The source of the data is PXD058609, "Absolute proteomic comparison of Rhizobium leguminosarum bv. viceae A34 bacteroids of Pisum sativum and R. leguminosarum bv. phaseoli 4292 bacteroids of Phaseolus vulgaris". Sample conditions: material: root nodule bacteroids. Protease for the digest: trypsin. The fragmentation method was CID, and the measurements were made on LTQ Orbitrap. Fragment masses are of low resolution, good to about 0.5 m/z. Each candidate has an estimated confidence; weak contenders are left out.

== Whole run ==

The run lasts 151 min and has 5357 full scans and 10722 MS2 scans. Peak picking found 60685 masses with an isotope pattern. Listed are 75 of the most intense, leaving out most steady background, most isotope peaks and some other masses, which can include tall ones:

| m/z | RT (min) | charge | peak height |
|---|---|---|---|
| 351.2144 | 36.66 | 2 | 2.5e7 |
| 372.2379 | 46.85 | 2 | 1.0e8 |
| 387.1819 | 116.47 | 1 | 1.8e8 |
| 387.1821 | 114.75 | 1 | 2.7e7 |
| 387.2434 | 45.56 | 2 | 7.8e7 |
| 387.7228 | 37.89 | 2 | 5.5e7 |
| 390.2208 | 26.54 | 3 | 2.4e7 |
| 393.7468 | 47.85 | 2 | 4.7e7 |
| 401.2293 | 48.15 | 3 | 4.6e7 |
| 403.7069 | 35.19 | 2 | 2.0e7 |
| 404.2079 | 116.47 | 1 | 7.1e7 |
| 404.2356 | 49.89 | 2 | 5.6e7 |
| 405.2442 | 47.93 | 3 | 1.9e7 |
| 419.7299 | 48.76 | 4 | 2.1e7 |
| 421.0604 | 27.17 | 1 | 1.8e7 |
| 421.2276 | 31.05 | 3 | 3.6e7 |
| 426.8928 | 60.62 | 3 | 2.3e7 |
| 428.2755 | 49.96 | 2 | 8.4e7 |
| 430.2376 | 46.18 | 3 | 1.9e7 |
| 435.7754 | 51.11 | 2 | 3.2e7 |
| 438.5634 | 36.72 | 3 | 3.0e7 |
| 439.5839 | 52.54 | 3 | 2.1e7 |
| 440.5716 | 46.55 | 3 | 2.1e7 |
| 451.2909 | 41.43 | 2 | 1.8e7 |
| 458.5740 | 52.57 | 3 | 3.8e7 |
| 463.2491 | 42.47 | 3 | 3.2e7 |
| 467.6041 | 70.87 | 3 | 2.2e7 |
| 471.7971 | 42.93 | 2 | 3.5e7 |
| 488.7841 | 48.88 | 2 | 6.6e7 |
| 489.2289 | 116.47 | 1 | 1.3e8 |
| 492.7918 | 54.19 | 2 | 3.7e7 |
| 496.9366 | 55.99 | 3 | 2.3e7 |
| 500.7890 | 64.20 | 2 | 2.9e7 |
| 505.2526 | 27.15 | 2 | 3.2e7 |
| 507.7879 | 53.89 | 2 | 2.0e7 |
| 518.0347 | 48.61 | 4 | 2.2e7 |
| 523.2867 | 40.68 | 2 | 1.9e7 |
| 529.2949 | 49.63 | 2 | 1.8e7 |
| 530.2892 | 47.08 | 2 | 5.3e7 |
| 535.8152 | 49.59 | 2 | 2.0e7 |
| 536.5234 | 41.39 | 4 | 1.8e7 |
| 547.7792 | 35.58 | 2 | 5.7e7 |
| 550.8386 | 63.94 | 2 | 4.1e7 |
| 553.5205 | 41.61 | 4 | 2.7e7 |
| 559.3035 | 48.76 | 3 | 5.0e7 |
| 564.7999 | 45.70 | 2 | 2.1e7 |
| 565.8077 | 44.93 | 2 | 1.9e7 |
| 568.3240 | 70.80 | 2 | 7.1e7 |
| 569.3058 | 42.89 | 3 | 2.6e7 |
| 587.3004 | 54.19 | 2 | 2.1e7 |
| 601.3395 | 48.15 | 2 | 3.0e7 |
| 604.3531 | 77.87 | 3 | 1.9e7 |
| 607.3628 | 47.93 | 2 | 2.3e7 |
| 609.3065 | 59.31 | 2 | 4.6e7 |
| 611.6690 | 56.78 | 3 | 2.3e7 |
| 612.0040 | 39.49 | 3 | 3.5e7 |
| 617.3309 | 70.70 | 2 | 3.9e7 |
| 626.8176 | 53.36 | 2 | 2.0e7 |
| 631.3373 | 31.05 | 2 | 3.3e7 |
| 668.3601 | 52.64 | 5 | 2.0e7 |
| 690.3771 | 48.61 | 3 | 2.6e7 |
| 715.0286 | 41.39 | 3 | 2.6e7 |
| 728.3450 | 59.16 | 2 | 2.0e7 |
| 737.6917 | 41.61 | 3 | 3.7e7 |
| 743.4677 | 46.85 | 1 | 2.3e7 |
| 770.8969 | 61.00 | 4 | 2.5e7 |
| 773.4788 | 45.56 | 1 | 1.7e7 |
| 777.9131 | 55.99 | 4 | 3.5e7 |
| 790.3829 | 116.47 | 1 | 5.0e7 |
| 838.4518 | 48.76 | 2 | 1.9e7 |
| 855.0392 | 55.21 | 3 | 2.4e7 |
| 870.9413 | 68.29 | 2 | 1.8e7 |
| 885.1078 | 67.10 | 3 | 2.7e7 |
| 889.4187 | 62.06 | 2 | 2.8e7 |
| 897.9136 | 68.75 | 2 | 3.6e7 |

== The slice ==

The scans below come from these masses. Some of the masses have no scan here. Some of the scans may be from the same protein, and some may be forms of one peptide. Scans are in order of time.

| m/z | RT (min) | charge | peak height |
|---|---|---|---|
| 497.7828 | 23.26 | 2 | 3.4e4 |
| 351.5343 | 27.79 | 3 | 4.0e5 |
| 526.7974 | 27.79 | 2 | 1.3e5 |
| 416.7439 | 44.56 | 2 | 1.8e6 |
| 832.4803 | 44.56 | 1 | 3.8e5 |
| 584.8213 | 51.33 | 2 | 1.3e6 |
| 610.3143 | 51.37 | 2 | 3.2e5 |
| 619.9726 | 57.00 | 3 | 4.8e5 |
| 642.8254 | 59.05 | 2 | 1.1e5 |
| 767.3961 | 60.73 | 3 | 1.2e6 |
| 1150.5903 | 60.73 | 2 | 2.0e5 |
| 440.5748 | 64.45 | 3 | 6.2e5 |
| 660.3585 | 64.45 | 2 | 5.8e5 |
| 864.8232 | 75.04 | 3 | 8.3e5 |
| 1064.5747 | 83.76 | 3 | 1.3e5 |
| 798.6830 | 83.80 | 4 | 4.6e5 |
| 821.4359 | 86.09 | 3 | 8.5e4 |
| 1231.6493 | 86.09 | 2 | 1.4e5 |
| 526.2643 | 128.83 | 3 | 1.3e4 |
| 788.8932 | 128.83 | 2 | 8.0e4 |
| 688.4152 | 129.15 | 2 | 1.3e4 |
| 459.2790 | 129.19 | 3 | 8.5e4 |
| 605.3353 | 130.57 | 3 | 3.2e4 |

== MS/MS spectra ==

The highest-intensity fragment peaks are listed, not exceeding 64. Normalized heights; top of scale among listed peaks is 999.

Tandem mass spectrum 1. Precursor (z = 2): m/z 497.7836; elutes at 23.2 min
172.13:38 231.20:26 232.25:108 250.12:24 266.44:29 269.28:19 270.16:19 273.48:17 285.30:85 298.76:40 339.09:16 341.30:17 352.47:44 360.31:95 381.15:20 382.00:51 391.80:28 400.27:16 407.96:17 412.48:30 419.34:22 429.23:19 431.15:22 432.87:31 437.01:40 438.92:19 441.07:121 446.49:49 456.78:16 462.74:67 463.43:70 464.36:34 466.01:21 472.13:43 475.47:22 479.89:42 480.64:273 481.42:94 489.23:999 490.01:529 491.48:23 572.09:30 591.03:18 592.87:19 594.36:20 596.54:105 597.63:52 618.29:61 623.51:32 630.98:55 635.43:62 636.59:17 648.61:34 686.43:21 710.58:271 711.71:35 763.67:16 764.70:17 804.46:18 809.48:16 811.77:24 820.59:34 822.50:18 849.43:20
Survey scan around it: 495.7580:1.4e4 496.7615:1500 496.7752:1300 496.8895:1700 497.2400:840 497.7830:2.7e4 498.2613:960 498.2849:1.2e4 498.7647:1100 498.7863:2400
Marked peaks:
mz,ion
232.25,y2+ +GR
360.31,y3+ +K
596.54,y5+ +VH
298.76,y5++
710.58,y6+ +N
412.48,y7++ +L
441.07,y8++ +G
172.13,b2+ +NG
285.30,b3+ +L
635.43,b6+ +NVH
820.59,b8+ +KG
489.23,parent-H2O++
597.63,y5+ 13C
636.59,b6+ 13C
711.71,y6+ 13C
Call: NGLNVHKGR
Est. probability: 85%
Protein: Alanine dehydrogenase (DLJ82_0215, A0A2Z4YBX0)

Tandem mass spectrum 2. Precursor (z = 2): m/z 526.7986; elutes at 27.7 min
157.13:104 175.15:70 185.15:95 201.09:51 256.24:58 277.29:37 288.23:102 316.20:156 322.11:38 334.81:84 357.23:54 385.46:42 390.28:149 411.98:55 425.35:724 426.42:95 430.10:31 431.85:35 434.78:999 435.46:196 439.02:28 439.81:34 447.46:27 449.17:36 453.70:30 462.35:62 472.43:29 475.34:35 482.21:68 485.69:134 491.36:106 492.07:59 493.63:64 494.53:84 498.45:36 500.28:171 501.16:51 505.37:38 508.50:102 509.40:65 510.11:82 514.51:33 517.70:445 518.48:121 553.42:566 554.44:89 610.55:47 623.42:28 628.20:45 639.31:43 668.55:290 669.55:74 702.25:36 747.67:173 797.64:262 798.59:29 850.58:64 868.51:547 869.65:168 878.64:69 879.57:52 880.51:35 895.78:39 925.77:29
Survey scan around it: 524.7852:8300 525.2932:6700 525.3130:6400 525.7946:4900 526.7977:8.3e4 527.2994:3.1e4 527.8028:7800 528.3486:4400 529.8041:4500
Marked peaks:
mz,ion
175.15,y1+ +R
288.23,y2+ +L
425.35,y3+ +H
553.42,y4+ +K
277.29,y4++
668.55,y5+ +D
334.81,y5++
797.64,y6+ +E
868.51,y7+ +A
434.78,y7++
491.36,y8++ +I
185.15,b2+ +AI
256.24,b3+ +A
500.28,b5+ +ED
878.64,b8+ +KHL
390.28,y6-H2O++
357.23,a4+
157.13,y1-H2O+ or a2+
517.70,parent-H2O++
426.42,y3+ 13C
501.16,b5+ 13C
554.44,y4+ 13C
669.55,y5+ 13C
798.59,y6+ 13C
869.65,y7+ 13C
Call: AIAEDKHLR
Est. probability: 99%
Protein: Alanine dehydrogenase (DLJ82_0215, A0A2Z4YBX0)

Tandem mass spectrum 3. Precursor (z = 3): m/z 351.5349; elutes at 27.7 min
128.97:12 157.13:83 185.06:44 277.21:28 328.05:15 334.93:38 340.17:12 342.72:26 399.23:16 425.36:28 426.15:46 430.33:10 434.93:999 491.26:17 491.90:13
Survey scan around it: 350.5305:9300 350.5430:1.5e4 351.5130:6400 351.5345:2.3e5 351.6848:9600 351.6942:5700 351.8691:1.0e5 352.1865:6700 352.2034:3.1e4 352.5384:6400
The same neutral mass as scan 2, at another charge and at about the same time. The peaks in common include scan 2's b2+, y3+, y4++, y5++ and y7++.
Marked peaks:
mz,ion
425.36,y3+ +HLR
277.21,y4++ +K
334.93,y5++ +D
434.93,y7++ +AE
185.06,b2+ +AI
157.13,a2+ or y1-H2O+
Call: AIAEDKHLR
Est. probability: 99%
Protein: Alanine dehydrogenase (DLJ82_0215, A0A2Z4YBX0)

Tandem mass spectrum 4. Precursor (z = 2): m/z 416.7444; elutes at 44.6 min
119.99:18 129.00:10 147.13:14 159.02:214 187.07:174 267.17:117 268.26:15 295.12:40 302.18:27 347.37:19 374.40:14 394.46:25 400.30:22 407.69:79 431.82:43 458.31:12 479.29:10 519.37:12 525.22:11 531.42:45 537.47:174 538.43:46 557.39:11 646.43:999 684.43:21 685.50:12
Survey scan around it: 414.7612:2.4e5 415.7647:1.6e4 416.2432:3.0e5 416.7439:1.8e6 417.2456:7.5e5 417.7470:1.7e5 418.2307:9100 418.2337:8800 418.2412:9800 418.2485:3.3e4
Marked peaks:
mz,ion
147.13,y1+ +K
531.42,y5+
646.43,y6+ +D
187.07,b2+ +SV
302.18,b3+ +D
400.30,y4-H2O+
159.02,a2+
407.69,parent-H2O++
Call: SVDLATVK
Est. probability: 95%
Protein: Aspartyl/glutamyl-tRNA(Asn/Gln) amidotransferase subunit C (gatC, B5ZMI9)

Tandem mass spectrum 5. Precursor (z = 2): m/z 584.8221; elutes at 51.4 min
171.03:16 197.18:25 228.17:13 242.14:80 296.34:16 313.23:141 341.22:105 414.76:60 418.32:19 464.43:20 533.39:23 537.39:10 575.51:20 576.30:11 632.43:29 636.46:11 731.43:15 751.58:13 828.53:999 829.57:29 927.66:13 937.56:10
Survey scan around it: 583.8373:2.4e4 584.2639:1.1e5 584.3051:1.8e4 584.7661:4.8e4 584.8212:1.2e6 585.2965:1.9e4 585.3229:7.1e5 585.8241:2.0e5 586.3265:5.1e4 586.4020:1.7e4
Marked peaks:
mz,ion
418.32,y4+
533.39,y5+ +D
632.43,y6+ +V
828.53,y8+ +PV
414.76,y8++
464.43,y9++ +V
242.14,b3+ +IGA
341.22,b4+ +V
537.39,b6+ +PV
636.46,b7+ +V
751.58,b8+ +D
937.56,b10+ +GE
313.23,a4+
829.57,y8+ 13C
Call: IGAVPVVDGEGR
Est. probability: 99%
Protein: CBS domain family protein (DLJ82_6260, A0A2Z4YSG8)

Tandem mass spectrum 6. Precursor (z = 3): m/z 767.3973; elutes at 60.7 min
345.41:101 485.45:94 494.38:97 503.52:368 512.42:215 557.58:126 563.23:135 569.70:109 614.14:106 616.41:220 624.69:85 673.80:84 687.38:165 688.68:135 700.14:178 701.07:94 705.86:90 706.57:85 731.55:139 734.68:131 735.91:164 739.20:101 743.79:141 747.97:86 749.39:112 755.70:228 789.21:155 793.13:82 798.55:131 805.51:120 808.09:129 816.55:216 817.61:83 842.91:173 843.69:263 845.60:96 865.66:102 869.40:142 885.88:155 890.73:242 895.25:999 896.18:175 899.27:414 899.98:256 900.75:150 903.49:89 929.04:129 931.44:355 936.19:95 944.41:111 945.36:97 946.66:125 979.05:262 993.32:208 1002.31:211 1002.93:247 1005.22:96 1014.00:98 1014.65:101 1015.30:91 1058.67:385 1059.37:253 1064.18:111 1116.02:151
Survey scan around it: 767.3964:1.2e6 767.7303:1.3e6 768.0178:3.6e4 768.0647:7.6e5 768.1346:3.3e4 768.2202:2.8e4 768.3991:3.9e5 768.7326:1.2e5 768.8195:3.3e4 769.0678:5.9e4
Marked peaks:
mz,ion
345.41,y3+ +AVR
503.52,y5+ +GT
616.41,y6+ +L
687.38,y7+ +A
816.55,y8+ +E
931.44,y9+ +D
895.25,y17++
1002.31,y19++ +DV
1058.67,y20++ +L
512.42,b5+
842.91,b16++
899.27,b17++ +L
1014.00,b20++ +GTA
494.38,b5-H2O+
798.55,y8-H2O+ or b15-H2O++
817.61,y8+ 13C
Call: ALLDVPRQC(cam)TASGDEALGTAVR
Est. probability: 99%
Protein: CBS domain family protein (DLJ82_6260, A0A2Z4YSG8)

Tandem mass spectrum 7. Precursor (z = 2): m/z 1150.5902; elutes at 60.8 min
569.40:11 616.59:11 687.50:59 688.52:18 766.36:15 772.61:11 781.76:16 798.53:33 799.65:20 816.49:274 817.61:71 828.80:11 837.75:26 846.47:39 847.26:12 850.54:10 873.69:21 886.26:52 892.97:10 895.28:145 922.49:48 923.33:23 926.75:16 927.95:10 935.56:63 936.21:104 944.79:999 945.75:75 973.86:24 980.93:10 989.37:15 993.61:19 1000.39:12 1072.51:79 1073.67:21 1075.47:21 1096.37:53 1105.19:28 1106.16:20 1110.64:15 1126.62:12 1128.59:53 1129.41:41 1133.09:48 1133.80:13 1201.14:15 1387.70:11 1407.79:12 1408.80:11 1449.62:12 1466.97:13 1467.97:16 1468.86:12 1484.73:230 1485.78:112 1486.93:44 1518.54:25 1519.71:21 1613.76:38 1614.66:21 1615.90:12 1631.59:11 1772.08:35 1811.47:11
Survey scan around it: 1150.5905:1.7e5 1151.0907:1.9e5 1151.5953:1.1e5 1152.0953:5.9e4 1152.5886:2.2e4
The same neutral mass as scan 6, in a different charge state and at about the same time. Recurring here: that scan's y7+, y8+ and y17++.
Marked peaks:
mz,ion
687.50,y7+
816.49,y8+ +E
1075.47,y11+ +SGD
846.47,y16++
895.28,y17++ +P
944.79,y18++ +V
1484.73,b14+
1613.76,b15+ +E
798.53,y8-H2O+
1128.59,y12-H2O+
935.56,y18-H2O++
688.52,y7+ 13C
799.65,y8-H2O+ 13C
817.61,y8+ 13C
1129.41,y12-H2O+ 13C
1485.78,b14+ 13C
1614.66,b15+ 13C
Call: ALLDVPRQC(cam)TASGDEALGTAVR
Est. probability: 90%
Protein: CBS domain family protein (DLJ82_6260, A0A2Z4YSG8)

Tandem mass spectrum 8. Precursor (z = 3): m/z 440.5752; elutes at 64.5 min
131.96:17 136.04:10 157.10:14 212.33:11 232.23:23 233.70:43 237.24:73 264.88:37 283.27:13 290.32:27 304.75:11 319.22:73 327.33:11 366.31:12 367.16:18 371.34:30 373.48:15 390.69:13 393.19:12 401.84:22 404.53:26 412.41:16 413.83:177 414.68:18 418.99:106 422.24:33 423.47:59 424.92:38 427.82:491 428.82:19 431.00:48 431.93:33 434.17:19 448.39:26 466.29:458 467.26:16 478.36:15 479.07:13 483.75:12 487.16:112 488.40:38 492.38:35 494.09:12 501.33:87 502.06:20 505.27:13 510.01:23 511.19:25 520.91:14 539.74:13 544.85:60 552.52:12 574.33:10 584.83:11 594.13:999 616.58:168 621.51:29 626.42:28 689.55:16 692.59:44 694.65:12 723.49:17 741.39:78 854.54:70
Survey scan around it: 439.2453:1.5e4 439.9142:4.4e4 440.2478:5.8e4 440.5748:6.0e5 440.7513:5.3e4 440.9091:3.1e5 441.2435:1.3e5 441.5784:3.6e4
Marked peaks:
mz,ion
232.23,y2+ +GR
319.22,y3+ +S
466.29,y4+ +F
233.70,y4++
290.32,y5++ +I
511.19,b4+
626.42,b5+ +D
741.39,b6+ +D
371.34,b6++
854.54,b7+ +I
427.82,b7++
501.33,b8++ +F
544.85,b9++ +S
448.39,y4-H2O+
418.99,b7-H2O++
467.26,y4+ 13C
Call: LRQLDDIFSGR
Est. probability: 99%
Protein: Alanine dehydrogenase (DLJ82_0215, A0A2Z4YBX0)

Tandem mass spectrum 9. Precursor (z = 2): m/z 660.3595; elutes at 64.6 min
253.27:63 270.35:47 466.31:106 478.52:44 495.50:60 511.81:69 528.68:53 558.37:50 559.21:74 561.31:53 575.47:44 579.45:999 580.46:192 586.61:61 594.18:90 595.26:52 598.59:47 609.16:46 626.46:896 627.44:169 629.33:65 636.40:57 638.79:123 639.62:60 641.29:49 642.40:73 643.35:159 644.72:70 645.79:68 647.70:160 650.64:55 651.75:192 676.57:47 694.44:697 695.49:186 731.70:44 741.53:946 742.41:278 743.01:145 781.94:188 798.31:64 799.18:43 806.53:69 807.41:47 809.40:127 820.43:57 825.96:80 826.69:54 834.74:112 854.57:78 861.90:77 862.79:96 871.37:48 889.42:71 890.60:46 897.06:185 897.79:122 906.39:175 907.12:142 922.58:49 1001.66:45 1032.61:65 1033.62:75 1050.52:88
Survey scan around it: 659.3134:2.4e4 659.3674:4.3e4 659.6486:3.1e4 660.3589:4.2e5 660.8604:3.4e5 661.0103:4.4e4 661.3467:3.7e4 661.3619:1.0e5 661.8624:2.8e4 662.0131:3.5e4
Same neutral mass as scan 8, in a different charge state and at about the same time. Recurring here: that scan's b5+, b6+, b7+ and y4+.
Marked peaks:
mz,ion
466.31,y4+
579.45,y5+ +I
694.44,y6+ +D
809.40,y7+ +D
922.58,y8+ +L
1050.52,y9+ +Q
270.35,b2+ +LR
626.46,b5+ +QLD
741.53,b6+ +D
854.57,b7+ +I
1001.66,b8+ +F
561.31,y5-H2O+
1032.61,y9-H2O+
1033.62,y9-NH3+
253.27,b2-NH3+
651.75,parent-H2O++
580.46,y5+ 13C
627.44,b5+ 13C
695.49,y6+ 13C
742.41,b6+ 13C
Call: LRQLDDIFSGR
Est. probability: 99%
Protein: Alanine dehydrogenase (DLJ82_0215, A0A2Z4YBX0)

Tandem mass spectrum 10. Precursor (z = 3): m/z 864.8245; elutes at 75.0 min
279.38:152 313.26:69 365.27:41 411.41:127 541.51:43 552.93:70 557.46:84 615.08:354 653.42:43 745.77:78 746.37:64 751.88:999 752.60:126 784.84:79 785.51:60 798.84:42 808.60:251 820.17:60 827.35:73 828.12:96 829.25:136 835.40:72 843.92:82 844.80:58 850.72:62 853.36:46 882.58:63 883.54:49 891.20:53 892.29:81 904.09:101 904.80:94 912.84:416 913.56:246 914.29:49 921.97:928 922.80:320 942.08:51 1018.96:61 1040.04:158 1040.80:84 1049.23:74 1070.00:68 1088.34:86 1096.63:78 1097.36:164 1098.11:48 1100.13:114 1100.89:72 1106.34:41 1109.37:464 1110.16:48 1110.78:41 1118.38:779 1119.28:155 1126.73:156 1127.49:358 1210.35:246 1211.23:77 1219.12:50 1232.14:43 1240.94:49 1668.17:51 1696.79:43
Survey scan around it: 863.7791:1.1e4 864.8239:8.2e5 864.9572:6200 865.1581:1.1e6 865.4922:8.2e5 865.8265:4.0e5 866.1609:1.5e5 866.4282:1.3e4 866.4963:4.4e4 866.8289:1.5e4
Marked peaks:
mz,ion
557.46,y4+
279.38,y4++
365.27,y6++ +GD
552.93,y15+++
921.97,y17++ +GE
653.42,y18+++ +D
1126.73,y21++ +PVV
751.88,y21+++
784.84,y22+++ +V
827.35,y24+++ +GA
808.60,b9+
1018.96,b21++
912.84,y17-H2O++
615.08,y17+++ or y11++
Call: IGAVPVVDGEGRLTGIVTEGDLLRR
Est. probability: 80%
Protein: CBS domain family protein (DLJ82_6260, A0A2Z4YSG8), if the peptide is right

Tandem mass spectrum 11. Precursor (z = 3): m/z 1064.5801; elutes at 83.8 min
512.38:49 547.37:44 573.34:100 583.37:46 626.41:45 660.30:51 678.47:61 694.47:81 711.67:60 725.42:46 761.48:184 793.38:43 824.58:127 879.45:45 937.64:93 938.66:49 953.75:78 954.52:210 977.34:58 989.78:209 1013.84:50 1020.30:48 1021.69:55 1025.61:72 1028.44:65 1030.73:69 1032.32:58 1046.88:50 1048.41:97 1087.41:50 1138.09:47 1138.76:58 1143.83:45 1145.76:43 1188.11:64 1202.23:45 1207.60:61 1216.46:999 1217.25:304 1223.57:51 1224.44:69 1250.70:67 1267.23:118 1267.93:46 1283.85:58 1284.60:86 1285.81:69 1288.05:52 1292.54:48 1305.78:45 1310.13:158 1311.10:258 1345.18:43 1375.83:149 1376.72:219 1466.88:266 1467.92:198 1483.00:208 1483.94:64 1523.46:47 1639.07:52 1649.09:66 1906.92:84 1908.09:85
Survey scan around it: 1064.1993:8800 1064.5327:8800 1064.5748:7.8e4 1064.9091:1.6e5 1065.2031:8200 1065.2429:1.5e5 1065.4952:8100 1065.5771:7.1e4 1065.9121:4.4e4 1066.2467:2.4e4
Marked peaks:
mz,ion
512.38,y4+
583.37,y5+ +A
824.58,y7+ +LQ
937.64,y8+ +L
1250.70,y11+ +LAE
989.78,y19++
1216.46,y24++
1310.13,y26++ +ST
1375.83,y27++ +M
1483.00,y29++ +DV
573.34,b5+
761.48,b7+ +ST
1143.83,b11+
1285.81,b13+ +AA
1523.46,b30++
694.47,y6-NH3+
1466.88,b29++ or b15-NH3+
938.66,y8+ 13C
Call: VKDVMSTPVVSAAPTATASQLAELLQAHDIK
Est. probability: 99%
Protein: CBS domain family protein (DLJ82_6260, A0A2Z4YSG8)

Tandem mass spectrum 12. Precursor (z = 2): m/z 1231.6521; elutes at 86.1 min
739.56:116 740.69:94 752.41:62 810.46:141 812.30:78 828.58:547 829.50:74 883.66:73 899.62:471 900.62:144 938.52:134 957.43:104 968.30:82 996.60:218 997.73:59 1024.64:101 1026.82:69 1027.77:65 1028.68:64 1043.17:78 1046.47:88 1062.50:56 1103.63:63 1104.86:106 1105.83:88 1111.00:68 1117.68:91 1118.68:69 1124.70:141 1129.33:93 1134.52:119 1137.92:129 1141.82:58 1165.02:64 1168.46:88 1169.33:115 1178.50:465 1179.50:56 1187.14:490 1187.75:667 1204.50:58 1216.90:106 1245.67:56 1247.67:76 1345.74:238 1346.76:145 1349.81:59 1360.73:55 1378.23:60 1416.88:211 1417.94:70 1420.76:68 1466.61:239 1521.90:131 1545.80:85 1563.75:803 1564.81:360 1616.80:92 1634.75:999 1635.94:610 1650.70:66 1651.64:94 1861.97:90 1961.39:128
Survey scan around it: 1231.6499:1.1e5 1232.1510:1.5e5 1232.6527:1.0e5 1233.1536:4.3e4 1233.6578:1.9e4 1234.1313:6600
Marked peaks:
mz,ion
828.58,y8+
899.62,y9+ +A
1046.47,y10+ +F
1117.68,y11+ +A
1466.61,y14+ +GYE
1650.70,y16+ +AL
1124.70,y22++
812.30,b8+
883.66,b9+ +A
996.60,b10+ +L
1216.90,b12+ +GY
1345.74,b13+ +E
1416.88,b14+ +A
1563.75,b15+ +F
1634.75,b16+ +A
1187.14,b23++
810.46,y8-H2O+
1545.80,b15-H2O+
1616.80,b16-H2O+
829.50,y8+ 13C
900.62,y9+ 13C
997.73,b10+ 13C
1118.68,y11+ 13C
1346.76,b13+ 13C
1417.94,b14+ 13C
1564.81,b15+ 13C
1635.94,b16+ 13C
Call: ITSKPVADALGYEAFAPESVLNVA
Est. probability: 90%
Protein: a variant or close relative of Alanine dehydrogenase (DLJ82_0215, A0A2Z4YBX0)

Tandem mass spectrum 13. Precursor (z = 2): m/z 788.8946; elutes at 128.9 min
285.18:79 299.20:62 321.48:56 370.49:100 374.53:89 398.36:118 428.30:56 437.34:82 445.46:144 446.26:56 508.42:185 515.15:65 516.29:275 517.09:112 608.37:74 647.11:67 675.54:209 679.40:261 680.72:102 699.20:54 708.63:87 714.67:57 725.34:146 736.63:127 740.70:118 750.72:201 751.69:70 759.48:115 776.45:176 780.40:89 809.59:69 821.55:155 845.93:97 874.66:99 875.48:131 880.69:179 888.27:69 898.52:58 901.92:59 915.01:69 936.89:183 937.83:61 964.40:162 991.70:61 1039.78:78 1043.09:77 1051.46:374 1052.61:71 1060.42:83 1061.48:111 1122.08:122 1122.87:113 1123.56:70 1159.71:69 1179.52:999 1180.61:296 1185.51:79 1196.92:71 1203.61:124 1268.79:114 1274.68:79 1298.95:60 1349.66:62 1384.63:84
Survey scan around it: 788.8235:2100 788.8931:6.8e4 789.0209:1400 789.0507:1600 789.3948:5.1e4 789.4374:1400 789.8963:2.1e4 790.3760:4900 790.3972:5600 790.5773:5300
Marked peaks:
mz,ion
374.53,y4+
445.46,y5+ +A
516.29,y6+ +A
679.40,y7+ +Y
821.55,y9+ +AA
1051.46,y11+ +DD
1179.52,y13+ +GA
647.11,y14++ +I
1349.66,y15+ +G
675.54,y15++
725.34,y16++ +V
398.36,b5+
898.52,b11+
1061.48,b12+ +Y
1203.61,b14+ +AA
428.30,y5-NH3+
437.34,b6-H2O+
508.42,b7-H2O+
809.59,b10-H2O+
1185.51,b14-H2O+
1384.63,b17-H2O+
446.26,y5+ 13C
1052.61,y11+ 13C
1180.61,y13+ 13C
Call: AGVGIGADDAAYAAAGAR
Est. probability: 99%
Protein: Alanine dehydrogenase (DLJ82_0215, A0A2Z4YBX0)

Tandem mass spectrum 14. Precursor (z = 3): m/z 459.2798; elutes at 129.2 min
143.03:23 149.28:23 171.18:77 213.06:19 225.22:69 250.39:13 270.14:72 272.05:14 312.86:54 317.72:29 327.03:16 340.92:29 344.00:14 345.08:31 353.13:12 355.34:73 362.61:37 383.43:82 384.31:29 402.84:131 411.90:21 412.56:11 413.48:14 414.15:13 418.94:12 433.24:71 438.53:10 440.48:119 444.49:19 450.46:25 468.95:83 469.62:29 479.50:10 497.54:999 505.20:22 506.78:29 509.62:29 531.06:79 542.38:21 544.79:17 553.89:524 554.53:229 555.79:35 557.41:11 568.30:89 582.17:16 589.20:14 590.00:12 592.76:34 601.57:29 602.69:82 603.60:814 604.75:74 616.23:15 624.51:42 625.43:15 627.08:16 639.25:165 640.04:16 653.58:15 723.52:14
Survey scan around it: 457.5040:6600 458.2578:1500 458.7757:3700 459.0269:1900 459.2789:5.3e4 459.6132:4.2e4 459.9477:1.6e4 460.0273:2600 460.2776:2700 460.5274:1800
Marked peaks:
mz,ion
624.51,y6+
362.61,y7++ +V
411.90,y8++ +V
468.95,y10++ +GG
553.89,y12++ +IG
603.60,y13++ +V
639.25,y14++ +A
171.18,b2+ +VA
383.43,b4+ +VI
554.53,b7+ +GGG
601.57,b14++
402.84,y13+++ or y8-H2O++
440.48,b5+ or y9++
497.54,b6+ or y11++
384.31,b4+ 13C
625.43,y6+ 13C
Call: VAVIGGGVVGLHAAR
Est. probability: 99%
Protein: Alanine dehydrogenase (DLJ82_0215, A0A2Z4YBX0)

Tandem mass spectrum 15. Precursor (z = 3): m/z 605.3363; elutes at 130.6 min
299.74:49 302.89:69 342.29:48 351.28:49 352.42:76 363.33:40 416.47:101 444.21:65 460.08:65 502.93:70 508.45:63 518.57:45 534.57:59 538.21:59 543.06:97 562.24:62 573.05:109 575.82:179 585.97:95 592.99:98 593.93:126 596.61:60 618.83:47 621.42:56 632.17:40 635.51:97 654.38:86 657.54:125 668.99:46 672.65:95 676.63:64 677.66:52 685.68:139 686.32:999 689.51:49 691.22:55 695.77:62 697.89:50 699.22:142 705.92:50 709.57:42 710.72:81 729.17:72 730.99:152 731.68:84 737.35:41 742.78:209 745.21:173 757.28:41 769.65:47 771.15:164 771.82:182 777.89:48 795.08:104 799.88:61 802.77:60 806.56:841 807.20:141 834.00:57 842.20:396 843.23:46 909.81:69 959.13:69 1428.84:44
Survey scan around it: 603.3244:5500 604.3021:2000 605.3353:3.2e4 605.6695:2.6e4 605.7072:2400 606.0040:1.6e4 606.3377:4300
Marked peaks:
mz,ion
657.54,y12++
686.32,y13++ +G
742.78,y14++ +L
771.15,y15++ +G
806.56,y16++ +A
842.20,y17++ +A
444.21,b5+
771.82,b16++
Call: MAAGLGADVSILDKSLPR
Est. probability: 90%
Protein: Alanine dehydrogenase (DLJ82_0215, A0A2Z4YBX0)

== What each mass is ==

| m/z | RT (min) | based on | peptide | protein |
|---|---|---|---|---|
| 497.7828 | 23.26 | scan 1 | NGLNVHKGR | Alanine dehydrogenase (A0A2Z4YBX0) |
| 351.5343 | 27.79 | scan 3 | AIAEDKHLR | Alanine dehydrogenase (A0A2Z4YBX0) |
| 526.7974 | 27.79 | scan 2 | AIAEDKHLR | Alanine dehydrogenase (A0A2Z4YBX0) |
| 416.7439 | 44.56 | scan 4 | SVDLATVK | gatC |
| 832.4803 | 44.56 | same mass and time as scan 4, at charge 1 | SVDLATVK | gatC |
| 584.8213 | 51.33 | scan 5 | IGAVPVVDGEGR | CBS domain family protein (A0A2Z4YSG8) |
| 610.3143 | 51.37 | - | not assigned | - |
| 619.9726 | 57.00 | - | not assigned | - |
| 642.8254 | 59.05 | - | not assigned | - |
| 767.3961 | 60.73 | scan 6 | ALLDVPRQC(cam)TASGDEALGTAVR | CBS domain family protein (A0A2Z4YSG8) |
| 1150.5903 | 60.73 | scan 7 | ALLDVPRQC(cam)TASGDEALGTAVR | CBS domain family protein (A0A2Z4YSG8) |
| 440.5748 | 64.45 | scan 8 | LRQLDDIFSGR | Alanine dehydrogenase (A0A2Z4YBX0) |
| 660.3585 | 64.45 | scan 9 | LRQLDDIFSGR | Alanine dehydrogenase (A0A2Z4YBX0) |
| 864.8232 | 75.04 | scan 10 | IGAVPVVDGEGRLTGIVTEGDLLRR (uncertain) | CBS domain family protein (A0A2Z4YSG8), if the peptide is right |
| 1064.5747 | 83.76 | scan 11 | VKDVMSTPVVSAAPTATASQLAELLQAHDIK | CBS domain family protein (A0A2Z4YSG8) |
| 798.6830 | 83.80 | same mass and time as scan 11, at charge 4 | VKDVMSTPVVSAAPTATASQLAELLQAHDIK | CBS domain family protein (A0A2Z4YSG8) |
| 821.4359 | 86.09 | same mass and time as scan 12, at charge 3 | ITSKPVADALGYEAFAPESVLNVA | a variant or close relative of Alanine dehydrogenase (A0A2Z4YBX0) |
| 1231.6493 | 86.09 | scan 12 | ITSKPVADALGYEAFAPESVLNVA | a variant or close relative of Alanine dehydrogenase (A0A2Z4YBX0) |
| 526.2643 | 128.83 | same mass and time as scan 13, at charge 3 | AGVGIGADDAAYAAAGAR | Alanine dehydrogenase (A0A2Z4YBX0) |
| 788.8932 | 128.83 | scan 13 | AGVGIGADDAAYAAAGAR | Alanine dehydrogenase (A0A2Z4YBX0) |
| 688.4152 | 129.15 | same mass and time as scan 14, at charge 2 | VAVIGGGVVGLHAAR | Alanine dehydrogenase (A0A2Z4YBX0) |
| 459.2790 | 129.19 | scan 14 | VAVIGGGVVGLHAAR | Alanine dehydrogenase (A0A2Z4YBX0) |
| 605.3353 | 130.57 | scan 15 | MAAGLGADVSILDKSLPR | Alanine dehydrogenase (A0A2Z4YBX0) |

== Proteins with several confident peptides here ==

- Scans 1, 2, 3, 8, 9, 12, 13, 14 and 15: 7 peptides of Alanine dehydrogenase (DLJ82_0215, A0A2Z4YBX0) or of its close relatives.
- Scans 5, 6, 7 and 11: 3 peptides of CBS domain family protein (DLJ82_6260, A0A2Z4YSG8). These scans cover residues 32-43, 87-117 and 139-160 of its 221 residues. Scan 10 may belong here too.